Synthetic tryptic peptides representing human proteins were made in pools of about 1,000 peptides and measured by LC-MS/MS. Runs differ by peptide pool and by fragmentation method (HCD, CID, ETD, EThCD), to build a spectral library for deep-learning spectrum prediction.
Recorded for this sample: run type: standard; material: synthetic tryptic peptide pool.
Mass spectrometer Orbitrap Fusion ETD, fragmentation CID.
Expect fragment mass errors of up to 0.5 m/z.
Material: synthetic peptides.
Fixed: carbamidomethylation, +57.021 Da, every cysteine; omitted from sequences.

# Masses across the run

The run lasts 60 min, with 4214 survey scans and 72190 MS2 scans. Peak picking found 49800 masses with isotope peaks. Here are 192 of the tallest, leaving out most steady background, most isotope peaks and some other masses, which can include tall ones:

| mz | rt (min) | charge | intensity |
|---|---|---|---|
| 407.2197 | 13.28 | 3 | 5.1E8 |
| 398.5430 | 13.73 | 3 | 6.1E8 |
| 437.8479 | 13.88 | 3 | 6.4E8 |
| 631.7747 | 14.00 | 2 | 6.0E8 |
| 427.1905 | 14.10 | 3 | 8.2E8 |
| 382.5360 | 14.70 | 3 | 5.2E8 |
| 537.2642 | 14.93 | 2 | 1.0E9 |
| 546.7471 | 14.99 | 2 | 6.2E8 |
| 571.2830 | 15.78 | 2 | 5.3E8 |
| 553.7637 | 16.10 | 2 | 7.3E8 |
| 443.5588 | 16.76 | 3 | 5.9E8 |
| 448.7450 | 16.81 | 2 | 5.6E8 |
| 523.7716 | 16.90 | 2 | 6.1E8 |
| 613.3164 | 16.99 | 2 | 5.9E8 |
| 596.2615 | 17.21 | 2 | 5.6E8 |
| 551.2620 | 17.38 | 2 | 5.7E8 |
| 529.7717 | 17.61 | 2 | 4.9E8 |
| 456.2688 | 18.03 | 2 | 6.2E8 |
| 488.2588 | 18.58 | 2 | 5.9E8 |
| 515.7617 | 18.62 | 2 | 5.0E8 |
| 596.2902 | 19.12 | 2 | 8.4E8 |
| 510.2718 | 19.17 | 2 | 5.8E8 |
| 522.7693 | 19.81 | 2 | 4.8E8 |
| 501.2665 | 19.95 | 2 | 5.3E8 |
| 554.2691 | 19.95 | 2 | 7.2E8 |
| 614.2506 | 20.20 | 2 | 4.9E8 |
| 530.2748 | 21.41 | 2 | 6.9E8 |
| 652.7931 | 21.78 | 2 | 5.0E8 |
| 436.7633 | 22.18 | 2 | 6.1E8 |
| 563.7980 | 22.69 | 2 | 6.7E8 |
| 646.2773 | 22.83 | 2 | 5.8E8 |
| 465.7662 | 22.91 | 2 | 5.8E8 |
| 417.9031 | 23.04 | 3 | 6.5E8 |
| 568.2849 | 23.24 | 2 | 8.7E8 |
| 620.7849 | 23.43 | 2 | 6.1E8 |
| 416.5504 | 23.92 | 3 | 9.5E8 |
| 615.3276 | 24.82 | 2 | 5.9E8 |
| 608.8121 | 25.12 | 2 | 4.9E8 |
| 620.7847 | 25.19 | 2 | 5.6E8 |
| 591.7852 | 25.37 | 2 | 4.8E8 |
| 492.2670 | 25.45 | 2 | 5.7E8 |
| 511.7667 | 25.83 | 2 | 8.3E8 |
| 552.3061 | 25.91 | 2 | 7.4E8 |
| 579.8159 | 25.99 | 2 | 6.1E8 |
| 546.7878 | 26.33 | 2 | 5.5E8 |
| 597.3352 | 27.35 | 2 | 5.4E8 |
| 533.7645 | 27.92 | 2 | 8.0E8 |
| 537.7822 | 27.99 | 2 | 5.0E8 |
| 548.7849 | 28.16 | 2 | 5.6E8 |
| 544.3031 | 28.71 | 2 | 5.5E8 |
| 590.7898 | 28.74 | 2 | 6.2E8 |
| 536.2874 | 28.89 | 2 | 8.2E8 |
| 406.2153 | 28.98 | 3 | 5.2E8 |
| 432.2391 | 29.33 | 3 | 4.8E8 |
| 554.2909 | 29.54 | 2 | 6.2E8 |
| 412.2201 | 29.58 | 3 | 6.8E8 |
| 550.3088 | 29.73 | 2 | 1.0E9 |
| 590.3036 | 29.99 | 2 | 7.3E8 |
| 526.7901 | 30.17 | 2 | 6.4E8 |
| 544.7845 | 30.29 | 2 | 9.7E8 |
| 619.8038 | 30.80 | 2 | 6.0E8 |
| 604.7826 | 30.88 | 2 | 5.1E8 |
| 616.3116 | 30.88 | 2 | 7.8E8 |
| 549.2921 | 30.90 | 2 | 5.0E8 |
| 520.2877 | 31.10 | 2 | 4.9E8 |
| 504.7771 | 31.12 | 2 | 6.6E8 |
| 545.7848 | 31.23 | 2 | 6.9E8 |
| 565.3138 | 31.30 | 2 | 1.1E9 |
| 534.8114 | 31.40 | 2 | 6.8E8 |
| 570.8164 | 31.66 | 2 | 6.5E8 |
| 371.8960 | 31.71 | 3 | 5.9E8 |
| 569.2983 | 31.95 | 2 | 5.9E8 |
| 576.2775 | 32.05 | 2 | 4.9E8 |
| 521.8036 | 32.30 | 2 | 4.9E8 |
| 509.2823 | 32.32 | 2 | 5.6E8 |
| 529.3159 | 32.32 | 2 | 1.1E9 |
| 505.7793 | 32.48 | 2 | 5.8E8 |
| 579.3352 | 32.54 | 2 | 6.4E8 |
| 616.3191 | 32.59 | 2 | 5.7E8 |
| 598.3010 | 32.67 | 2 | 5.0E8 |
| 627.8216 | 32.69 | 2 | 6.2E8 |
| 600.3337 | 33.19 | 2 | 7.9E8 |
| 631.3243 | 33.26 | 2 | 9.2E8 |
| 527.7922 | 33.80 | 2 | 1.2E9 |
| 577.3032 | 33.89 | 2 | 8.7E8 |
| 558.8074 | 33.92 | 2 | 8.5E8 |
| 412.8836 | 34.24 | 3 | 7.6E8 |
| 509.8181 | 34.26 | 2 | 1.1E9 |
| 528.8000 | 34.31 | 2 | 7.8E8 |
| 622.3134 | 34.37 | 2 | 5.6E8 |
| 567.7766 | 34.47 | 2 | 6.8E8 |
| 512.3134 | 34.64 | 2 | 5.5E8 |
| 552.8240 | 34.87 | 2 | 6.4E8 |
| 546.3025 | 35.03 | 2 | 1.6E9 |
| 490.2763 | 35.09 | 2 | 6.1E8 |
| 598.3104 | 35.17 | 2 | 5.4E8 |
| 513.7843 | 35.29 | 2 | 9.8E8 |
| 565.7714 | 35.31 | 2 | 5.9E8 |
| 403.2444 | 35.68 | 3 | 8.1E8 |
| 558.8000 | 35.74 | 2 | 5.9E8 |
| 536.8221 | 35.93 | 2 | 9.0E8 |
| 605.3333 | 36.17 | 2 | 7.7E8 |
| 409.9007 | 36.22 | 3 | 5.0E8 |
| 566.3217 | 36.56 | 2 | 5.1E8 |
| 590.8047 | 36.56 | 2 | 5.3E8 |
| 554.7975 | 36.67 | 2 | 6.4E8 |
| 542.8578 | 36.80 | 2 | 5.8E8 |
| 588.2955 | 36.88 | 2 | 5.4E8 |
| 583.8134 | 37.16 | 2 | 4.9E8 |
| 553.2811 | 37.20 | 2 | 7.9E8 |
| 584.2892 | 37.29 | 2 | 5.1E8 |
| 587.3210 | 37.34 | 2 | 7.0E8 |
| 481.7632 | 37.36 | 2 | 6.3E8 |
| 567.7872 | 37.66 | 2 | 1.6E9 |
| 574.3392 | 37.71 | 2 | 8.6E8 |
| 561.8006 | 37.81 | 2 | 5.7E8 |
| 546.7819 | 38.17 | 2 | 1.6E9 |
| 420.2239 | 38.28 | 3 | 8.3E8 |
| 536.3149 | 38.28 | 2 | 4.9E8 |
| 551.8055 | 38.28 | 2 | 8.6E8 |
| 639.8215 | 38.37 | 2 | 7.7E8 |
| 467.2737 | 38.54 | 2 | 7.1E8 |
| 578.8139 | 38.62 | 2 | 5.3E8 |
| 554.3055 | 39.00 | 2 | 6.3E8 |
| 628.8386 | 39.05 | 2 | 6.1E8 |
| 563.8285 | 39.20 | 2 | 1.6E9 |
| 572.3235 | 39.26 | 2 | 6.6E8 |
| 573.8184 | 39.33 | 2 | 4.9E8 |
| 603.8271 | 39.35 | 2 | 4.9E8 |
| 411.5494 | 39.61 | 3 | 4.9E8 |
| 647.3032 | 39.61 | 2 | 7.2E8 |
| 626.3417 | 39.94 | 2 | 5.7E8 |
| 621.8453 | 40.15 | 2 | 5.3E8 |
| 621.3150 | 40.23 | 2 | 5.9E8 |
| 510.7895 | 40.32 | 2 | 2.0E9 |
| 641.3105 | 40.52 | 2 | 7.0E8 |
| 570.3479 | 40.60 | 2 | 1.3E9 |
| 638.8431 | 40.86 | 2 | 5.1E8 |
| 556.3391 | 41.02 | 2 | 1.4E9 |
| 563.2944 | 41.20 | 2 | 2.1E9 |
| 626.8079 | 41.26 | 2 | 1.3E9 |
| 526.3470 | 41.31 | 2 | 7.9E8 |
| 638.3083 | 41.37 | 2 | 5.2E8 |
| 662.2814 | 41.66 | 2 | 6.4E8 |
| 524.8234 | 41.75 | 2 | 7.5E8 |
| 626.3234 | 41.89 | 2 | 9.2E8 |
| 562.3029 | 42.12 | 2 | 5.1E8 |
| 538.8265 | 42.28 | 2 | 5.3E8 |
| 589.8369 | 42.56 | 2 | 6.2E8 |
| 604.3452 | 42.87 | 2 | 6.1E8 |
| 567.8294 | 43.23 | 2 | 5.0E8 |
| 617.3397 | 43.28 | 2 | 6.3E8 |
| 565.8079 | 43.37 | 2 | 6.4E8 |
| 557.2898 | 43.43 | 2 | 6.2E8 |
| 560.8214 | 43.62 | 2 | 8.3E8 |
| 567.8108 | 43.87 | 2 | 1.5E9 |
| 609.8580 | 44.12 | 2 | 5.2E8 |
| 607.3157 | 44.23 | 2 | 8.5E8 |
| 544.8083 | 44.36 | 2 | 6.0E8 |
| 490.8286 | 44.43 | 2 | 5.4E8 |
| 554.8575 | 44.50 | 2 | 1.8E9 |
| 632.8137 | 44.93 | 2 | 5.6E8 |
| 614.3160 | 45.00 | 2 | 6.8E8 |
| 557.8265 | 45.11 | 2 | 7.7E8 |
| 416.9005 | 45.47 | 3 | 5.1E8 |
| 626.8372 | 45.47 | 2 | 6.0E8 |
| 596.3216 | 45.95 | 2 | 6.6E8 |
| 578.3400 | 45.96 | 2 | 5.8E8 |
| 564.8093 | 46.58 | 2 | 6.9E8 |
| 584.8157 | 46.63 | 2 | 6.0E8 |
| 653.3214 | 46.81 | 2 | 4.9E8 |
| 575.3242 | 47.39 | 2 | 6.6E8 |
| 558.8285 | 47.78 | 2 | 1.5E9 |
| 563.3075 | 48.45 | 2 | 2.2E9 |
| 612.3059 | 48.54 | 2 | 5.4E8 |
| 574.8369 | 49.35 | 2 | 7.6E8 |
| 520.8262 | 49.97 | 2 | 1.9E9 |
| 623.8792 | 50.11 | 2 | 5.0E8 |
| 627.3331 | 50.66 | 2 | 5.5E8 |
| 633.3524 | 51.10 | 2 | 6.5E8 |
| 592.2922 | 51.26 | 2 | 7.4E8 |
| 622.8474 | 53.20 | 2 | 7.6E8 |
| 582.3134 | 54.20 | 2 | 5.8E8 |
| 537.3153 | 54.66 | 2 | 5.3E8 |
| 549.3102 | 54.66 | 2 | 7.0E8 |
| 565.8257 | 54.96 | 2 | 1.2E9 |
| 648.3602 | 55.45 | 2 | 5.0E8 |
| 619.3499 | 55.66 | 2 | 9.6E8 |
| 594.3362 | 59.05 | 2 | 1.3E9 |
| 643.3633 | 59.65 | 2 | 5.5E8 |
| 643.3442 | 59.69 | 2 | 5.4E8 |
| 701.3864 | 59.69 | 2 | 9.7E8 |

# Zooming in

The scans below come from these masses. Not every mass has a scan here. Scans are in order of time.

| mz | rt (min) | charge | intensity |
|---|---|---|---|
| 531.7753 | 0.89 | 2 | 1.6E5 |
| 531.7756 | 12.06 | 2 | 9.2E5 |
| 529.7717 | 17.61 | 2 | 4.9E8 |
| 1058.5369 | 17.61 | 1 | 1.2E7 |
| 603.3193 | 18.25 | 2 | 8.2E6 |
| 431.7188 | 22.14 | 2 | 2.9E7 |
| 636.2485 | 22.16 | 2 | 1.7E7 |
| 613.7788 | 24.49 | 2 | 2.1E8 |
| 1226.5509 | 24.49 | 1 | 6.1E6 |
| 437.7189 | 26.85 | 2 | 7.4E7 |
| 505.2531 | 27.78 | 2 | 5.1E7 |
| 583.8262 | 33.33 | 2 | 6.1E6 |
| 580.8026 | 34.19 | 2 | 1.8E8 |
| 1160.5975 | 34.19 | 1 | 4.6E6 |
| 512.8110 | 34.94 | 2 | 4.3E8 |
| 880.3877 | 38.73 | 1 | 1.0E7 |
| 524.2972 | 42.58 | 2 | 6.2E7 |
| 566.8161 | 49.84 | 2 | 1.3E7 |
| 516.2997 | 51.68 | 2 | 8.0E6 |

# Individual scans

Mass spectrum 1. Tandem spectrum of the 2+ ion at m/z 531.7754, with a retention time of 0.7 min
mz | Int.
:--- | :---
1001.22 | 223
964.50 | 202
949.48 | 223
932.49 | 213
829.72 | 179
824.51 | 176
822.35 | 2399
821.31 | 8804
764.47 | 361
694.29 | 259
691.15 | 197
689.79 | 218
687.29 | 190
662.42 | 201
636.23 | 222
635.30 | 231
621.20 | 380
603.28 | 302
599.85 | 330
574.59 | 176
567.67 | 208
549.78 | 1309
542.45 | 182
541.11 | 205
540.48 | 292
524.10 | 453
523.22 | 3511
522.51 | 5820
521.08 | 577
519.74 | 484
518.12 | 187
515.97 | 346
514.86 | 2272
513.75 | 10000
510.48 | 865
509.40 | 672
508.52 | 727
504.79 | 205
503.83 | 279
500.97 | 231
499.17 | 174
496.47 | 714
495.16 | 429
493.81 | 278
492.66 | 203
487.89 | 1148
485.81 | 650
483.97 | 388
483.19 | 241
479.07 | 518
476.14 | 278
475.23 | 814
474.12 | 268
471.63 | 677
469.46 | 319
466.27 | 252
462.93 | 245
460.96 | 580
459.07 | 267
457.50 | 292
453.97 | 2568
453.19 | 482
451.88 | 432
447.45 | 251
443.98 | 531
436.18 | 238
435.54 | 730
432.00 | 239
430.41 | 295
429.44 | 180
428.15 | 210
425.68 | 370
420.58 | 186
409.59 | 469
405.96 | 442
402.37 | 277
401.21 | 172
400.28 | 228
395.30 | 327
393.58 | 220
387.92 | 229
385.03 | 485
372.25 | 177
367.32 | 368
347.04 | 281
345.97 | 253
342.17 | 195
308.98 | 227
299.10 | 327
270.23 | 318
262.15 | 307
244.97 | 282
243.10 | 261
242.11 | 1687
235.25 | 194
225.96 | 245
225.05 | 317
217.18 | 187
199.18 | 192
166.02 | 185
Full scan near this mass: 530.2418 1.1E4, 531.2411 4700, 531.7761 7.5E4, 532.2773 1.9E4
Ion assignments:
mz,ion
225.05,b2-NH3
242.11,b2 or y2-H2O
299.10,b3
347.04,y3
428.15,b4
475.23,y9++
522.51,precursor-H2O++
635.30,y6
821.31,y8
822.35,y8 M+1
Interpretation: LQGESSNSIK
Confidence: almost certain, 99%

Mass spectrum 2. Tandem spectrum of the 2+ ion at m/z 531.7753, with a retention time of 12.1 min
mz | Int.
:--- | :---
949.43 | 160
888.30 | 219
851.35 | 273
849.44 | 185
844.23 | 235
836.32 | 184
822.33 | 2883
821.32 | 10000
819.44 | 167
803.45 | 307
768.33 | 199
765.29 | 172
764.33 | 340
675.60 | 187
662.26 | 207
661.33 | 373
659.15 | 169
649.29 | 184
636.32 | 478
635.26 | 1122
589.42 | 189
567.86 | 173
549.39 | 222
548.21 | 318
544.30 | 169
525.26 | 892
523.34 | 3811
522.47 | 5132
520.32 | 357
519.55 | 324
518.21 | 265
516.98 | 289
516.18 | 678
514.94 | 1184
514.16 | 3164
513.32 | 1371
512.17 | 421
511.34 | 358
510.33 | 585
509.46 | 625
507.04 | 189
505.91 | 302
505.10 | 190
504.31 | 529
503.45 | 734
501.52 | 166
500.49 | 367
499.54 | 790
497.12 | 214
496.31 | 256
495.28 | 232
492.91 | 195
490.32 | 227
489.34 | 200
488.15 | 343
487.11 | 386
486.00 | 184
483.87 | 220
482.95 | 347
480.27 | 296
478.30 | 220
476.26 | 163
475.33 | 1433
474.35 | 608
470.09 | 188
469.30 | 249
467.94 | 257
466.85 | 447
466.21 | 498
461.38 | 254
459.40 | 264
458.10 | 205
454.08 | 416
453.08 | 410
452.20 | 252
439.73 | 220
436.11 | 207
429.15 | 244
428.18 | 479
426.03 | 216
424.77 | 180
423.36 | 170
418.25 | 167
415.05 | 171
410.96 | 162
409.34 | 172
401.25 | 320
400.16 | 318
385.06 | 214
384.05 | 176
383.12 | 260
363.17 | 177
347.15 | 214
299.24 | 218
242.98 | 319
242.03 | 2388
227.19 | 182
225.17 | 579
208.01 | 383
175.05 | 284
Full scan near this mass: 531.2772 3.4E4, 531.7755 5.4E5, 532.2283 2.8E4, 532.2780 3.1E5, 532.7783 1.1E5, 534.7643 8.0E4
The same precursor as scan 1, but 11 min later. Shared peaks include scan 1's b3, b4, y3, y6, y8 and y9++.
Ion assignments:
mz,ion
242.03,b2
299.24,b3
347.15,y3
400.16,a4
428.18,b4
475.33,y9++
522.47,precursor-H2O++
548.21,y5
635.26,y6
636.32,y6 M+1
764.33,y7
765.29,y7 M+1
821.32,y8
822.33,y8 M+1
Interpretation: LQGESSNSIK
Confidence: almost certain, 99%

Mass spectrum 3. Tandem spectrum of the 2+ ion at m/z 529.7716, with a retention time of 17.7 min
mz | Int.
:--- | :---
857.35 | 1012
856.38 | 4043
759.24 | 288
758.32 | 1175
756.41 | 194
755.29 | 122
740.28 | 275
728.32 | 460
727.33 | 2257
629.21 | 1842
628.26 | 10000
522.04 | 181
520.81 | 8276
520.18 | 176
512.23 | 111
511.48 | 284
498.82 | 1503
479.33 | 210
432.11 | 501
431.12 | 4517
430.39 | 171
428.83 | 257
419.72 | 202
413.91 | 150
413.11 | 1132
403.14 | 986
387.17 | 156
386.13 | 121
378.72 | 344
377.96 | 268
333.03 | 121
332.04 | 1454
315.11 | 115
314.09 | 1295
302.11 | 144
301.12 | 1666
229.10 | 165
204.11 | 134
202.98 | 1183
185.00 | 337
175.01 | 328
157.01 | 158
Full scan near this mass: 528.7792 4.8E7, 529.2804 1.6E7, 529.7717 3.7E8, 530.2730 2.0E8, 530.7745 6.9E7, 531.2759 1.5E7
Ion assignments:
mz,ion
175.01,a2
185.00,b2-H2O
202.98,b2
301.12,y3
314.09,b3-H2O
332.04,b3
403.14,a4
413.11,b4-H2O or y4-NH3
419.72,y8-H2O++
428.83,y8++
431.12,b4
432.11,b4 M+1
479.33,y9++
520.81,precursor-H2O++
628.26,y6
727.33,y7
728.32,y7 M+1
740.28,b7-H2O
758.32,b7
759.24,b7 M+1
856.38,y8
857.35,y8 M+1
Interpretation: TTEVPTEPGK
Confidence: almost certain, 99%

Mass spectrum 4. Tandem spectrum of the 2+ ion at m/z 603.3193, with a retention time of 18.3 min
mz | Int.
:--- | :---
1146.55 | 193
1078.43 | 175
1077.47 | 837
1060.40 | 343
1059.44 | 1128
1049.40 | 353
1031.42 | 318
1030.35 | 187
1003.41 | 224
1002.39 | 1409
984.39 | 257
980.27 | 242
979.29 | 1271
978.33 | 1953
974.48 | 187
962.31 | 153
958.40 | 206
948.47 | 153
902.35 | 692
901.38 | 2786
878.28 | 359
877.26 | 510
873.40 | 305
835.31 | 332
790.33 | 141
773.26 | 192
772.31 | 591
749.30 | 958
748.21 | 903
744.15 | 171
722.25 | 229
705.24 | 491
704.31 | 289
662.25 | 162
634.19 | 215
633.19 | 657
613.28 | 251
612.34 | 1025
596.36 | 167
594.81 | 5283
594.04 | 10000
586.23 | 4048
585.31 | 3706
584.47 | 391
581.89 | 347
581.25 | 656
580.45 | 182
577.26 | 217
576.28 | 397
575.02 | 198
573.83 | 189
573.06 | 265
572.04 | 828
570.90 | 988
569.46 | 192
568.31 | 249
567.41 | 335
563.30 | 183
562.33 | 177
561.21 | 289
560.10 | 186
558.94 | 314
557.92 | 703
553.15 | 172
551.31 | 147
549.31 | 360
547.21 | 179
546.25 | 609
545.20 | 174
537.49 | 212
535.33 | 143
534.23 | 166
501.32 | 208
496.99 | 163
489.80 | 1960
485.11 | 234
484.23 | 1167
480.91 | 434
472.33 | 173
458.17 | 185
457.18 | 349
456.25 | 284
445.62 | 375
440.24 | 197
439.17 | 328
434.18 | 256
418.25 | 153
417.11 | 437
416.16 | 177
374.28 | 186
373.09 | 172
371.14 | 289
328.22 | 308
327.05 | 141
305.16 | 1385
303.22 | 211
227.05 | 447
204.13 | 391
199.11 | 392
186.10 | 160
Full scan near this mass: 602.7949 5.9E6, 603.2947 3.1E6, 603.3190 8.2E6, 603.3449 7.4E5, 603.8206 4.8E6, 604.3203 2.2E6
Ion assignments:
mz,ion
204.13,y2
305.16,y3
371.14,b3
417.11,y4-NH3
418.25,y4-NH3 M+1
434.18,y4
456.25,a4
484.23,b4
485.11,b4 M+1
612.34,b5
613.28,b5 M+1
704.31,y6-H2O
705.24,y6-NH3
722.25,y6
772.31,b6
773.26,b6 M+1
835.31,y7
873.40,a7
901.38,b7
902.35,b7 M+1
984.39,b8-H2O
1002.39,b8
1003.41,b8 M+1
1049.40,y9
1059.44,b9
1060.40,b9 M+1
Interpretation: RTLLQCETGK
Confidence: almost certain, 99%

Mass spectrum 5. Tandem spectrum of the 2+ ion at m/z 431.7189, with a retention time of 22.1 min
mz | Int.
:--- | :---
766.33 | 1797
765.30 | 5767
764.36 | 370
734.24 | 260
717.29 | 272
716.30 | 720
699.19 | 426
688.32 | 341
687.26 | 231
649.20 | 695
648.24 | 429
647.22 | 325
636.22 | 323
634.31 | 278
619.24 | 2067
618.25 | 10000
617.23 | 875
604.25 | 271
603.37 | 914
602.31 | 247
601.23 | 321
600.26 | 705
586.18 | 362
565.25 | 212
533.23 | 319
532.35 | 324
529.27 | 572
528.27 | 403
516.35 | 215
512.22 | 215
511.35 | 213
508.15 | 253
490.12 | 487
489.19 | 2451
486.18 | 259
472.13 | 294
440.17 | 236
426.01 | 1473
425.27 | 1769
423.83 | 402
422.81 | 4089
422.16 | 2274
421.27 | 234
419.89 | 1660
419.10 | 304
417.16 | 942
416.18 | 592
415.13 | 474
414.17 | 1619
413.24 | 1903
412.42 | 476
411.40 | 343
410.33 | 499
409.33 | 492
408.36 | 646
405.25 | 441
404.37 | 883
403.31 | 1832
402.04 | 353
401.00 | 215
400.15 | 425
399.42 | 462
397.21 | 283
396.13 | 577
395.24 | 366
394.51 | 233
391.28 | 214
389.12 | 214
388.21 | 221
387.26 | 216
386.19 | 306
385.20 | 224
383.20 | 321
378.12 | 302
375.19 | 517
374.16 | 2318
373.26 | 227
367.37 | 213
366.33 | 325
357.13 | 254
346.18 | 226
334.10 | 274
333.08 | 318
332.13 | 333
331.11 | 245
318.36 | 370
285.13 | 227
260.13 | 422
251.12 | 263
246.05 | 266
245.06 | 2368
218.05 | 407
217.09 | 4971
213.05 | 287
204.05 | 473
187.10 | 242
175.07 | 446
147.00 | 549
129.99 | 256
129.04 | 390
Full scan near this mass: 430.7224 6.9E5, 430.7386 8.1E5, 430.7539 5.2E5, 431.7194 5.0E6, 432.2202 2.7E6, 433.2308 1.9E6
Ion assignments:
mz,ion
129.04,y1-H2O
147.00,y1
217.09,a2
245.06,b2
260.13,y2
346.18,a3
374.16,b3 or y3
422.81,precursor-H2O++
489.19,y4 or b4
586.18,b5-NH3
600.26,y5-H2O
618.25,y5
619.24,y5 M+1
716.30,b6
717.29,b6 M+1
765.30,y6
766.33,y6 M+1
Interpretation: PFEDNIK
Confidence: almost certain, 99%

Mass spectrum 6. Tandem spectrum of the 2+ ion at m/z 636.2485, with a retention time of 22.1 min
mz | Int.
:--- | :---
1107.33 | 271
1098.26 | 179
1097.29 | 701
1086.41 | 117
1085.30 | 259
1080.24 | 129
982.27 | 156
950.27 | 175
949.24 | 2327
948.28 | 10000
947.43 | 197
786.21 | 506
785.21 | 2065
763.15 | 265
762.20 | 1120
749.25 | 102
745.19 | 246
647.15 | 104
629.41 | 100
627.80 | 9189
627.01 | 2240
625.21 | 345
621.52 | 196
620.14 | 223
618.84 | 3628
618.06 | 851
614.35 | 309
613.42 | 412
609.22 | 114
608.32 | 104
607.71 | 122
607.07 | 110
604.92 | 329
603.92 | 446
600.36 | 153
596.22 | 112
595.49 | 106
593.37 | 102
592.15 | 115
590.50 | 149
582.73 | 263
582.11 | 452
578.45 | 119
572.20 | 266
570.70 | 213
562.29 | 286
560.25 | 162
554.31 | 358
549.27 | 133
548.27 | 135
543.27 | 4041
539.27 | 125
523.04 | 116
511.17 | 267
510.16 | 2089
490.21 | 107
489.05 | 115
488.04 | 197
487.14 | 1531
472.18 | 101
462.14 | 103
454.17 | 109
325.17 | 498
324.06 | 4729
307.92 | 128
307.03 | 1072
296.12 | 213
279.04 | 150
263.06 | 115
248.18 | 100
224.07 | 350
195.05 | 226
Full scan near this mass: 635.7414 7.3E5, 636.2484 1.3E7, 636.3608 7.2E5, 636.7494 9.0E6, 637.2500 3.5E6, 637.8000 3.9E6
Ion assignments:
mz,ion
296.12,a2
307.03,b2-NH3
324.06,b2
487.14,b3
488.04,b3 M+1
510.16,y4
511.17,y4 M+1
543.27,y8++
625.21,y5
627.01,precursor-H2O++
745.19,b5-NH3
762.20,b5
763.15,b5 M+1
785.21,y6
786.21,y6 M+1
948.28,y7
949.24,y7 M+1
1085.30,y8
1086.41,y8 M+1
1097.29,b8
1098.26,b8 M+1
Interpretation: WHYCDGYDR
Confidence: almost certain, 99%

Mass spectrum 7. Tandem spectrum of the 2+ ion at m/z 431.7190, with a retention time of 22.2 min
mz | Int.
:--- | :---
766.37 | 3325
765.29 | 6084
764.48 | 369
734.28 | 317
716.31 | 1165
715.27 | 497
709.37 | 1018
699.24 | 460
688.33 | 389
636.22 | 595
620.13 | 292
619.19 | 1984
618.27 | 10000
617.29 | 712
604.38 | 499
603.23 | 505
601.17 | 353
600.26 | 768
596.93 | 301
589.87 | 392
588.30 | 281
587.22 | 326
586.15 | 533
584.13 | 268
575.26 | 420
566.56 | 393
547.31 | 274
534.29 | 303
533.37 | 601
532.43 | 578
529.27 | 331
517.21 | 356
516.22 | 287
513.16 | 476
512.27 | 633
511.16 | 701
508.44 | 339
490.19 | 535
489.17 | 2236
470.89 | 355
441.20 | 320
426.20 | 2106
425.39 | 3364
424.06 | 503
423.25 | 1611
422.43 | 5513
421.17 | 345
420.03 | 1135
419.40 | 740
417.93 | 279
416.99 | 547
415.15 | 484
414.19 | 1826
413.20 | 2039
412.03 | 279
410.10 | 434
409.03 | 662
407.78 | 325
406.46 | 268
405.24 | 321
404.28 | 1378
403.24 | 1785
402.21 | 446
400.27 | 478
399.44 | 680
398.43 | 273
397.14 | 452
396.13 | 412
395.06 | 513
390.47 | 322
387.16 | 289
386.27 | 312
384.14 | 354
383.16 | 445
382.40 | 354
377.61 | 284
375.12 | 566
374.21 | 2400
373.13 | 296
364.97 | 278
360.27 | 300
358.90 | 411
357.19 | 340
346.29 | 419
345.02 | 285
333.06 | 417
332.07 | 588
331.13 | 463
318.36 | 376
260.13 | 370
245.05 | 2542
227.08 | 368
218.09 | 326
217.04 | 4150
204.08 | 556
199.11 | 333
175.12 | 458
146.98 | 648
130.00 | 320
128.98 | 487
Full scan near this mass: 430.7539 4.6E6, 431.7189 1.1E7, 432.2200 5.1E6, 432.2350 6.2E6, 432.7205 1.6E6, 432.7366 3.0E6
The same precursor as scan 5 and at about the same time. Recurring here: that scan's b2, b6, y1, y2, y5 and y6.
Ion assignments:
mz,ion
146.98,y1
217.04,a2
227.08,b2-H2O
245.05,b2
260.13,y2
374.21,y3 or b3
422.43,precursor-H2O++
489.17,b4 or y4
586.15,b5-NH3
600.26,y5-H2O
603.23,b5
618.27,y5
619.19,y5 M+1
699.24,b6-NH3
716.31,b6
765.29,y6
766.37,y6 M+1
Interpretation: PFEDNIK
Confidence: almost certain, 99%

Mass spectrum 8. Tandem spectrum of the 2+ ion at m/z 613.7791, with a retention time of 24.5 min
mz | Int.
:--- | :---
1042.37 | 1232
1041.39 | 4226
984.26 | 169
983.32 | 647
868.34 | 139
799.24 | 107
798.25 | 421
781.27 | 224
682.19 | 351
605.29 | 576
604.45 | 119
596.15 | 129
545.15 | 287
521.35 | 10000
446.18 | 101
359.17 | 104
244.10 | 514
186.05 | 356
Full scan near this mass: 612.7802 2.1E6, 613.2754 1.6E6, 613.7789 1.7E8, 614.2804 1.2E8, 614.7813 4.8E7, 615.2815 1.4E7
Ion assignments:
mz,ion
186.05,b2
244.10,y2
359.17,y3
446.18,b4
521.35,y8++
545.15,b5
682.19,y5
781.27,y6
868.34,b7
983.32,b8
984.26,b8 M+1
1041.39,y8
1042.37,y8 M+1
Interpretation: GQPYVCYDPK
Confidence: almost certain, 99%

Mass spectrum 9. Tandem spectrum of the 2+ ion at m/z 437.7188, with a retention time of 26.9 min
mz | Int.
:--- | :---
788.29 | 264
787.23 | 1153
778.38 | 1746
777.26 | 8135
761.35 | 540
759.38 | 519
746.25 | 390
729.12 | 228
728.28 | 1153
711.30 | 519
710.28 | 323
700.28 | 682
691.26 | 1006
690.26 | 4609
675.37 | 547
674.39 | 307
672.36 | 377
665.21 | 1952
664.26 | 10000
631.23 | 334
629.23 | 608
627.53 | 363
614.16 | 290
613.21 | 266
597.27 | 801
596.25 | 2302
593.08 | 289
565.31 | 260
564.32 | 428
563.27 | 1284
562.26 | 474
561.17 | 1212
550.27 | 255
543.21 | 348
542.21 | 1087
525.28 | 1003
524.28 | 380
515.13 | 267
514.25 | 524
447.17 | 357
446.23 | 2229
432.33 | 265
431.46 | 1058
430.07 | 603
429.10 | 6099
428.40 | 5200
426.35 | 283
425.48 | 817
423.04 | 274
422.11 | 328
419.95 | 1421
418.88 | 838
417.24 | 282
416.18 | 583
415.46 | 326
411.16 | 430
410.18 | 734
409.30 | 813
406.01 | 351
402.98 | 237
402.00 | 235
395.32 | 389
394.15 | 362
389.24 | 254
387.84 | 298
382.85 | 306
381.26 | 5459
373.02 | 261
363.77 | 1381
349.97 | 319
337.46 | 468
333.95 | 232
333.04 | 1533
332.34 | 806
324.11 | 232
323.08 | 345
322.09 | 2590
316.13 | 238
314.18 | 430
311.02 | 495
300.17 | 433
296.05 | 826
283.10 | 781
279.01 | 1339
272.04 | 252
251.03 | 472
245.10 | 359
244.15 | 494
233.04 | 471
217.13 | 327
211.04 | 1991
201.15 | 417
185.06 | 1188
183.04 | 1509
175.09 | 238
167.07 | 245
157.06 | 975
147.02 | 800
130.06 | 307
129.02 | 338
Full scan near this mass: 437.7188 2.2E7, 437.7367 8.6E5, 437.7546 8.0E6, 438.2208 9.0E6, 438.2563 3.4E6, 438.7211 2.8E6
Ion assignments:
mz,ion
129.02,y1-H2O
147.02,y1
157.06,a2
167.07,b2-H2O
185.06,b2
296.05,b3-H2O
316.13,y2-NH3
333.04,y2
428.40,precursor-H2O++
446.23,y3
447.17,y3 M+1
542.21,b5
561.17,y4
562.26,y4 M+1
690.26,y5
691.26,y5 M+1
710.28,b6-H2O
728.28,b6
729.12,b6 M+1
777.26,y6
778.38,y6 M+1
Interpretation: PSEDIWK
Confidence: almost certain, 99%

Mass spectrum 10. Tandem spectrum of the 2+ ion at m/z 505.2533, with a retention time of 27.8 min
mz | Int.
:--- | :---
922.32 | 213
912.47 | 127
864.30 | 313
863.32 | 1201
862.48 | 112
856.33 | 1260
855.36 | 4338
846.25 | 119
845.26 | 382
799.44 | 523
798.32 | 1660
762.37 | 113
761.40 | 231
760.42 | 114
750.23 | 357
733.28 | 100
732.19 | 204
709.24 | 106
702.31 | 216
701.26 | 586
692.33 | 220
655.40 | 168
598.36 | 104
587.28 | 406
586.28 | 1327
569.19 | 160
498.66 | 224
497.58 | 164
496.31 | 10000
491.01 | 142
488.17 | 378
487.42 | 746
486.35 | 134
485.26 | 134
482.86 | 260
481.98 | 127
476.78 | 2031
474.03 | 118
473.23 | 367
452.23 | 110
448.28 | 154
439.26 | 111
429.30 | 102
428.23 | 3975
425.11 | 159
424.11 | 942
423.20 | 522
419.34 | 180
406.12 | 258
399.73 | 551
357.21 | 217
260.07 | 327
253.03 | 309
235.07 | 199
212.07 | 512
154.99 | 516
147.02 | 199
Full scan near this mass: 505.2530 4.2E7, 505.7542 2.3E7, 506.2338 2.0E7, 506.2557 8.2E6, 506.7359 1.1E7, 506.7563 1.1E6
Ion assignments:
mz,ion
154.99,b2
212.07,b3
260.07,y2
399.73,y6++
423.20,y3
424.11,b5
425.11,b5 M+1
428.23,y7++
476.78,y8++
496.31,precursor-H2O++
586.28,y4
701.26,y5
702.31,y5 M+1
732.19,b7-H2O
733.28,b7-H2O M+1
750.23,b7
798.32,y6
799.44,y6 M+1
845.26,b8-H2O
846.25,b8-H2O M+1
855.36,y7
856.33,y7 M+1
863.32,b8
864.30,b8 M+1
Interpretation: GPGPDYYLK
Confidence: almost certain, 99%

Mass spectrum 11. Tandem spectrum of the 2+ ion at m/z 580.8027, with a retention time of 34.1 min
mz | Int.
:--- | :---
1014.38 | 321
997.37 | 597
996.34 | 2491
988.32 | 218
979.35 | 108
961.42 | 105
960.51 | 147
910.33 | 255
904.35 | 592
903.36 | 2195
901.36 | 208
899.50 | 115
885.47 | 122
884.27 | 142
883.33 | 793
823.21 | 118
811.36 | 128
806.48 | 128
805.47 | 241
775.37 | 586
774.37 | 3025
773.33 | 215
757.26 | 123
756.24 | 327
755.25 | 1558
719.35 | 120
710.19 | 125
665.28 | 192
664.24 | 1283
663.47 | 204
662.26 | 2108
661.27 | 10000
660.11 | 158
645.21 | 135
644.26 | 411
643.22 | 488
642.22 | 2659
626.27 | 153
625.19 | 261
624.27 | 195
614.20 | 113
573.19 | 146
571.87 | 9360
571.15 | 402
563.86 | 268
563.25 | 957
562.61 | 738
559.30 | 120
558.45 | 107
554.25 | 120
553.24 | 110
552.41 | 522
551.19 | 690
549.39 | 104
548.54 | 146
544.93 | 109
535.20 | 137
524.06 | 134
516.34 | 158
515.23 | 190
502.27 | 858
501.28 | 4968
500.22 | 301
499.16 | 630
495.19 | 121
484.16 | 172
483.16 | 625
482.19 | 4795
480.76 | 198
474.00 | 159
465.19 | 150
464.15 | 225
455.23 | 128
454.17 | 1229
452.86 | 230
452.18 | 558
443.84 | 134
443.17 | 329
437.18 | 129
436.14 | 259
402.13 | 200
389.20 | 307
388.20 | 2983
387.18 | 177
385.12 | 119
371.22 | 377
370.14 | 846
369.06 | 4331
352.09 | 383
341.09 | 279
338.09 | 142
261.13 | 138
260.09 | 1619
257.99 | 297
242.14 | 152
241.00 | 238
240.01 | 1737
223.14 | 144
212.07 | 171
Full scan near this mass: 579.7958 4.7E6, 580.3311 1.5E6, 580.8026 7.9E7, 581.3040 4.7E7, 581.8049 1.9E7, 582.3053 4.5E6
Ion assignments:
mz,ion
240.01,b2-H2O
257.99,b2
260.09,y2
369.06,b3-H2O
388.20,y3
389.20,y3 M+1
452.18,y7++
482.19,b4-H2O
501.28,y4
502.27,y4 M+1
571.87,precursor-H2O++
642.22,b5-H2O
661.27,y5
662.26,y5 M+1
755.25,b6-H2O
773.33,b6
774.37,y6
775.37,y6 M+1
883.33,b7-H2O
901.36,b7
903.36,y7
904.35,y7 M+1
996.34,b8-H2O
1014.38,b8
Interpretation: EQELCLQLK
Confidence: almost certain, 99%

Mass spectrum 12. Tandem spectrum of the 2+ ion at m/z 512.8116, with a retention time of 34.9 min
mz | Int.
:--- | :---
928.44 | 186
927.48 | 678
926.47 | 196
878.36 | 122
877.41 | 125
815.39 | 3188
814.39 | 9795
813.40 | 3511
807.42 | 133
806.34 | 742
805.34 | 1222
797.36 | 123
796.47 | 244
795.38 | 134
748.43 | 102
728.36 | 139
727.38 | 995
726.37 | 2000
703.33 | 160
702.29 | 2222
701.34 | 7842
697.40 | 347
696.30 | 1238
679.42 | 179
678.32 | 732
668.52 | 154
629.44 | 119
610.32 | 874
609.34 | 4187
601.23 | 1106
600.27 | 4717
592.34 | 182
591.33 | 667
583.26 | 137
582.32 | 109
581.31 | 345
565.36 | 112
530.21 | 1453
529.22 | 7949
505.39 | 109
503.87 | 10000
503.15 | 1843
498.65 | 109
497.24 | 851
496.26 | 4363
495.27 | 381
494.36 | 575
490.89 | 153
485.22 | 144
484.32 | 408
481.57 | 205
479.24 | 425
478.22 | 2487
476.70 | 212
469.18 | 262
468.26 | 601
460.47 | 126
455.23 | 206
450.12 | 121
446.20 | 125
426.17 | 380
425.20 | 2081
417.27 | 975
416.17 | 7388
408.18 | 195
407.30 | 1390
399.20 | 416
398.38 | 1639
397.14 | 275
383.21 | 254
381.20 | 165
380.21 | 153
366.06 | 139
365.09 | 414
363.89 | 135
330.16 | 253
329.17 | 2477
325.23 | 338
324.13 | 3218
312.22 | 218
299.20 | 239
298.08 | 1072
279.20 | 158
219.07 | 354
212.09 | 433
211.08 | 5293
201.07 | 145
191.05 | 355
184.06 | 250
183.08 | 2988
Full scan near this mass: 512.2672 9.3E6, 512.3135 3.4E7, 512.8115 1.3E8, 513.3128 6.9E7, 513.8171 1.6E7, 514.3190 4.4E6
Ion assignments:
mz,ion
183.08,a2
211.08,b2
324.13,b3
329.17,y3
397.14,a4
407.30,b4-H2O
408.18,b4-H2O M+1
416.17,y4
417.27,y4 M+1
425.20,b4
426.17,b4 M+1
468.26,a5
478.22,b5-H2O
479.24,b5-H2O M+1
496.26,b5
497.24,b5 M+1
503.87,precursor-H2O++
529.22,y5
530.21,y5 M+1
581.31,a6
591.33,b6-H2O
592.34,b6-H2O M+1
600.27,y6
601.23,y6 M+1
609.34,b6
610.32,b6 M+1
678.32,b7-H2O
679.42,b7-H2O M+1
696.30,b7
697.40,b7 M+1
701.34,y7
702.29,y7 M+1
796.47,y8-H2O
814.39,y8
815.39,y8 M+1
927.48,y9
928.44,y9 M+1
Interpretation: PLLTAISPGR
Confidence: almost certain, 99%

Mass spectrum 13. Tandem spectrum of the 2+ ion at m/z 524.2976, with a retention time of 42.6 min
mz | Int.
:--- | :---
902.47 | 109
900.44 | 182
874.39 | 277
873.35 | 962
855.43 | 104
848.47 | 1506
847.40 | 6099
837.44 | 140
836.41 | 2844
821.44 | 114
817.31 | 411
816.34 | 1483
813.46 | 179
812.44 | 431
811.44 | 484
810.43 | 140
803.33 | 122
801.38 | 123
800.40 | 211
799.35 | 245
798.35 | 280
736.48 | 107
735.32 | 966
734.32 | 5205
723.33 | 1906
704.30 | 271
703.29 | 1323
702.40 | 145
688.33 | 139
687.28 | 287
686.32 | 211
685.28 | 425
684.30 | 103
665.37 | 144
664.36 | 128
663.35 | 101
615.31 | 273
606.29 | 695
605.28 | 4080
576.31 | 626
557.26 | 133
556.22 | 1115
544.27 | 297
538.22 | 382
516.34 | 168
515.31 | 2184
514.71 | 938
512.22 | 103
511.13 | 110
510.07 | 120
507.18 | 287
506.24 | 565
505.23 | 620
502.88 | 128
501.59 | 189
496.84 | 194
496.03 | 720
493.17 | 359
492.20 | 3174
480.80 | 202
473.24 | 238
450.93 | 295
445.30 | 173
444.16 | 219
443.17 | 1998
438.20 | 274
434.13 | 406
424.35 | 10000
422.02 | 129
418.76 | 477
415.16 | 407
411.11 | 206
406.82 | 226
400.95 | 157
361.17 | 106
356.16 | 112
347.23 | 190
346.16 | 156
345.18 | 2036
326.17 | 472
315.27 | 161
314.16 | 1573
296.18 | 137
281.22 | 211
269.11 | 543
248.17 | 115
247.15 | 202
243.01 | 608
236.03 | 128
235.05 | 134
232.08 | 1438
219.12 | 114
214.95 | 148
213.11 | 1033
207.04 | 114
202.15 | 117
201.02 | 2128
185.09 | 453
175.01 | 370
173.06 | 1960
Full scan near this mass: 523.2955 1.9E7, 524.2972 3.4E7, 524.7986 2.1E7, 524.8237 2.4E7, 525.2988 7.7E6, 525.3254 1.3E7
Ion assignments:
mz,ion
173.06,a2
175.01,y1
201.02,b2
232.08,y2
314.16,b3
345.18,y3
424.35,y7++
443.17,b4
444.16,b4 M+1
480.80,y8++
492.20,y4
493.17,y4 M+1
515.31,precursor-H2O++
538.22,b5-H2O
556.22,b5
557.26,b5 M+1
605.28,y5
606.29,y5 M+1
685.28,b6-H2O
686.32,b6-H2O M+1
703.29,b6
704.30,b6 M+1
734.32,y6
735.32,y6 M+1
798.35,b7-H2O
816.34,b7
817.31,b7 M+1
847.40,y7
848.47,y7 M+1
873.35,b8
874.39,b8 M+1
Interpretation: SLLELM[+15.9949]IGR
Confidence: almost certain, 99%

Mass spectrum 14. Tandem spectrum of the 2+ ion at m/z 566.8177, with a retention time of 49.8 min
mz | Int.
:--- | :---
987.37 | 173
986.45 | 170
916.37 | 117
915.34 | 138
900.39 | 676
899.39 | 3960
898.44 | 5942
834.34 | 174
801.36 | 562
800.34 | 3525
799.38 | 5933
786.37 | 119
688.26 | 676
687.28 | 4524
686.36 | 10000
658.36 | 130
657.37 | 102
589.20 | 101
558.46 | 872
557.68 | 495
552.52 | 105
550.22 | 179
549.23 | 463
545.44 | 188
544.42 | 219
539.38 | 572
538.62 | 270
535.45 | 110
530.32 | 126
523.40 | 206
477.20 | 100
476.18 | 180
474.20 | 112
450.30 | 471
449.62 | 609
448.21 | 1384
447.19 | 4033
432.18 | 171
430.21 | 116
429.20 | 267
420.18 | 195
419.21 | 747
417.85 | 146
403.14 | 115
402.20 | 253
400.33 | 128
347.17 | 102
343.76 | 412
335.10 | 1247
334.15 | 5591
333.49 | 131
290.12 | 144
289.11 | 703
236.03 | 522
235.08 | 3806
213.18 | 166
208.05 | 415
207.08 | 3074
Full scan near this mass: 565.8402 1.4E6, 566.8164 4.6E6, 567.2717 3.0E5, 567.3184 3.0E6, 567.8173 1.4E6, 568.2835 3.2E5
Ion assignments:
mz,ion
207.08,a2
235.08,b2
334.15,b3
343.76,y6++
419.21,a4
429.20,b4-H2O
447.19,b4
448.21,b4 M+1
523.40,y9++
544.42,b5
557.68,precursor-H2O++
686.36,y6
687.28,y6 M+1
799.38,y7
800.34,y7 M+1
898.44,y8
899.39,y8 M+1
Interpretation: SFVLPLEEAK
Confidence: almost certain, 99%

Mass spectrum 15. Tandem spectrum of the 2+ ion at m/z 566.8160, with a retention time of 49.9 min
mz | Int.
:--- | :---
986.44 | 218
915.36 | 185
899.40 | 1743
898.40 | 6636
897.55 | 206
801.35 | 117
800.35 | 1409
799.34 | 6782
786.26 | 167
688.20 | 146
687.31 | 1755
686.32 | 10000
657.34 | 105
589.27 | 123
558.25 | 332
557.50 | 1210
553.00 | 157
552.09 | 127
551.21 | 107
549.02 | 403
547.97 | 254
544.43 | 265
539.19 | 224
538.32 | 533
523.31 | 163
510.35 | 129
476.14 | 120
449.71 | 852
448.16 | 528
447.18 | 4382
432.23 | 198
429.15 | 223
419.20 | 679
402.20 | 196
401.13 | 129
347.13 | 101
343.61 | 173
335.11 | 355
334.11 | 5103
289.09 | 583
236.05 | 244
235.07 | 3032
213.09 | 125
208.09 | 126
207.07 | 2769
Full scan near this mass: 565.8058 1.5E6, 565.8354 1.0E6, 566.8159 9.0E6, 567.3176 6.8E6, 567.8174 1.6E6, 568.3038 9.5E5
The same precursor as scan 14 and at about the same time. Shared peaks include scan 14's b2, b3, b4, b5, y6, y7 and y8.
Ion assignments:
mz,ion
207.07,a2
235.07,b2
334.11,b3
347.13,y3
419.20,a4
429.15,b4-H2O
447.18,b4
448.16,b4 M+1
449.71,y8++
476.14,y4
544.43,b5
557.50,precursor-H2O++
657.34,b6
686.32,y6
687.31,y6 M+1
799.34,y7
800.35,y7 M+1
897.55,b8-H2O
898.40,y8
899.40,y8 M+1
986.44,b9
Interpretation: SFVLPLEEAK
Confidence: almost certain, 99%

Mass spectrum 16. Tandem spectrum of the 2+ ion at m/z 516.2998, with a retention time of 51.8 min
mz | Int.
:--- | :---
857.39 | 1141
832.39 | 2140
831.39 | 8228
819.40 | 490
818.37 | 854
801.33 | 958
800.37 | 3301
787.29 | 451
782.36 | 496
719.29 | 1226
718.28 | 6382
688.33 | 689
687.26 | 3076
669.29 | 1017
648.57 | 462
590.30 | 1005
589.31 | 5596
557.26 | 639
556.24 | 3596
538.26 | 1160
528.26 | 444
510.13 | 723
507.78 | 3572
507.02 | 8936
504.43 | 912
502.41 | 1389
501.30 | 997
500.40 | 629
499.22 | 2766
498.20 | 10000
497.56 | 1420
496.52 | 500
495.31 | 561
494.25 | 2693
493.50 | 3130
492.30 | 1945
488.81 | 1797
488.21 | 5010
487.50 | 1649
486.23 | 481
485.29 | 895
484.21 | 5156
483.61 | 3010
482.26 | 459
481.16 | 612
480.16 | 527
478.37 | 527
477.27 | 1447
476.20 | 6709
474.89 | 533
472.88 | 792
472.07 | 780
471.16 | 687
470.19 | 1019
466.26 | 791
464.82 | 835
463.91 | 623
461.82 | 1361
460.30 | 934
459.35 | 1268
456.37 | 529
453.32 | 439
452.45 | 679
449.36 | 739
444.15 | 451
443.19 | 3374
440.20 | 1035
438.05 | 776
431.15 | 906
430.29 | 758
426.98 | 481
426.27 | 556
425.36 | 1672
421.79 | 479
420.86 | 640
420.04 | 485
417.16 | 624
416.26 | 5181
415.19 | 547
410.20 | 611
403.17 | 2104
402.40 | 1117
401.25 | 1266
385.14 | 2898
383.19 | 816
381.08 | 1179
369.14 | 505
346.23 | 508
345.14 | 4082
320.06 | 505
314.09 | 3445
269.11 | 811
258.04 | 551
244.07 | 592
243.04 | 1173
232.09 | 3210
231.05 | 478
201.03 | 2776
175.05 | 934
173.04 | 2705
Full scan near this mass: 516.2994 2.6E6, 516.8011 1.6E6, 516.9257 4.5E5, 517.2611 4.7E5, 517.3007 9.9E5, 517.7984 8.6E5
Relative to scan 13, this peptide measures about 16.00 Da lighter. The peaks in common include that scan's b2, b3, b4, b5, y1, y2 and y3. Moved by the same mass: that scan's b6 to 687.26, b7 to 800.37, b8 to 857.39, y4 to 476.20, y5 to 589.31.
Ion assignments:
mz,ion
173.04,a2
175.05,y1
201.03,b2
232.09,y2
314.09,b3
345.14,y3
415.19,a4
416.26,y7++
443.19,b4
444.15,b4 M+1
476.20,y4
477.27,y4 M+1
507.02,precursor-H2O++
528.26,a5
538.26,b5-H2O
556.24,b5
557.26,b5 M+1
589.31,y5
590.30,y5 M+1
669.29,b6-H2O
687.26,b6
688.33,b6 M+1
718.28,y6
719.29,y6 M+1
782.36,b7-H2O
800.37,b7
801.33,b7 M+1
831.39,y7
832.39,y7 M+1
857.39,b8
Interpretation: SLLELMIGR
Confidence: almost certain, 99%

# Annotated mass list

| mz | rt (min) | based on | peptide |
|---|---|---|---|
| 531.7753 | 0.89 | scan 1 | LQGESSNSIK |
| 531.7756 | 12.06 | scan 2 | LQGESSNSIK |
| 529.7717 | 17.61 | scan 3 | TTEVPTEPGK |
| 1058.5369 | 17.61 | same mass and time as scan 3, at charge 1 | TTEVPTEPGK |
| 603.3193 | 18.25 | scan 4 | RTLLQCETGK |
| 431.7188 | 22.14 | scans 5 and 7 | PFEDNIK |
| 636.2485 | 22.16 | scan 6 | WHYCDGYDR |
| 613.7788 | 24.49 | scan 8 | GQPYVCYDPK |
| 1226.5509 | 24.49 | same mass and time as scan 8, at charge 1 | GQPYVCYDPK |
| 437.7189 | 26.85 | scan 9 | PSEDIWK |
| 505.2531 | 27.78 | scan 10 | GPGPDYYLK |
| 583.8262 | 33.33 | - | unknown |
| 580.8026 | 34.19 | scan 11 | EQELCLQLK |
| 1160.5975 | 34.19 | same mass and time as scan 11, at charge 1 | EQELCLQLK |
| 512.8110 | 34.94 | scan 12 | PLLTAISPGR |
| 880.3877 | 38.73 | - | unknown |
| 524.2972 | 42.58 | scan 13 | SLLELM[+15.9949]IGR |
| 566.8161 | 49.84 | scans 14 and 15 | SFVLPLEEAK |
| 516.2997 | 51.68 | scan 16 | SLLELMIGR |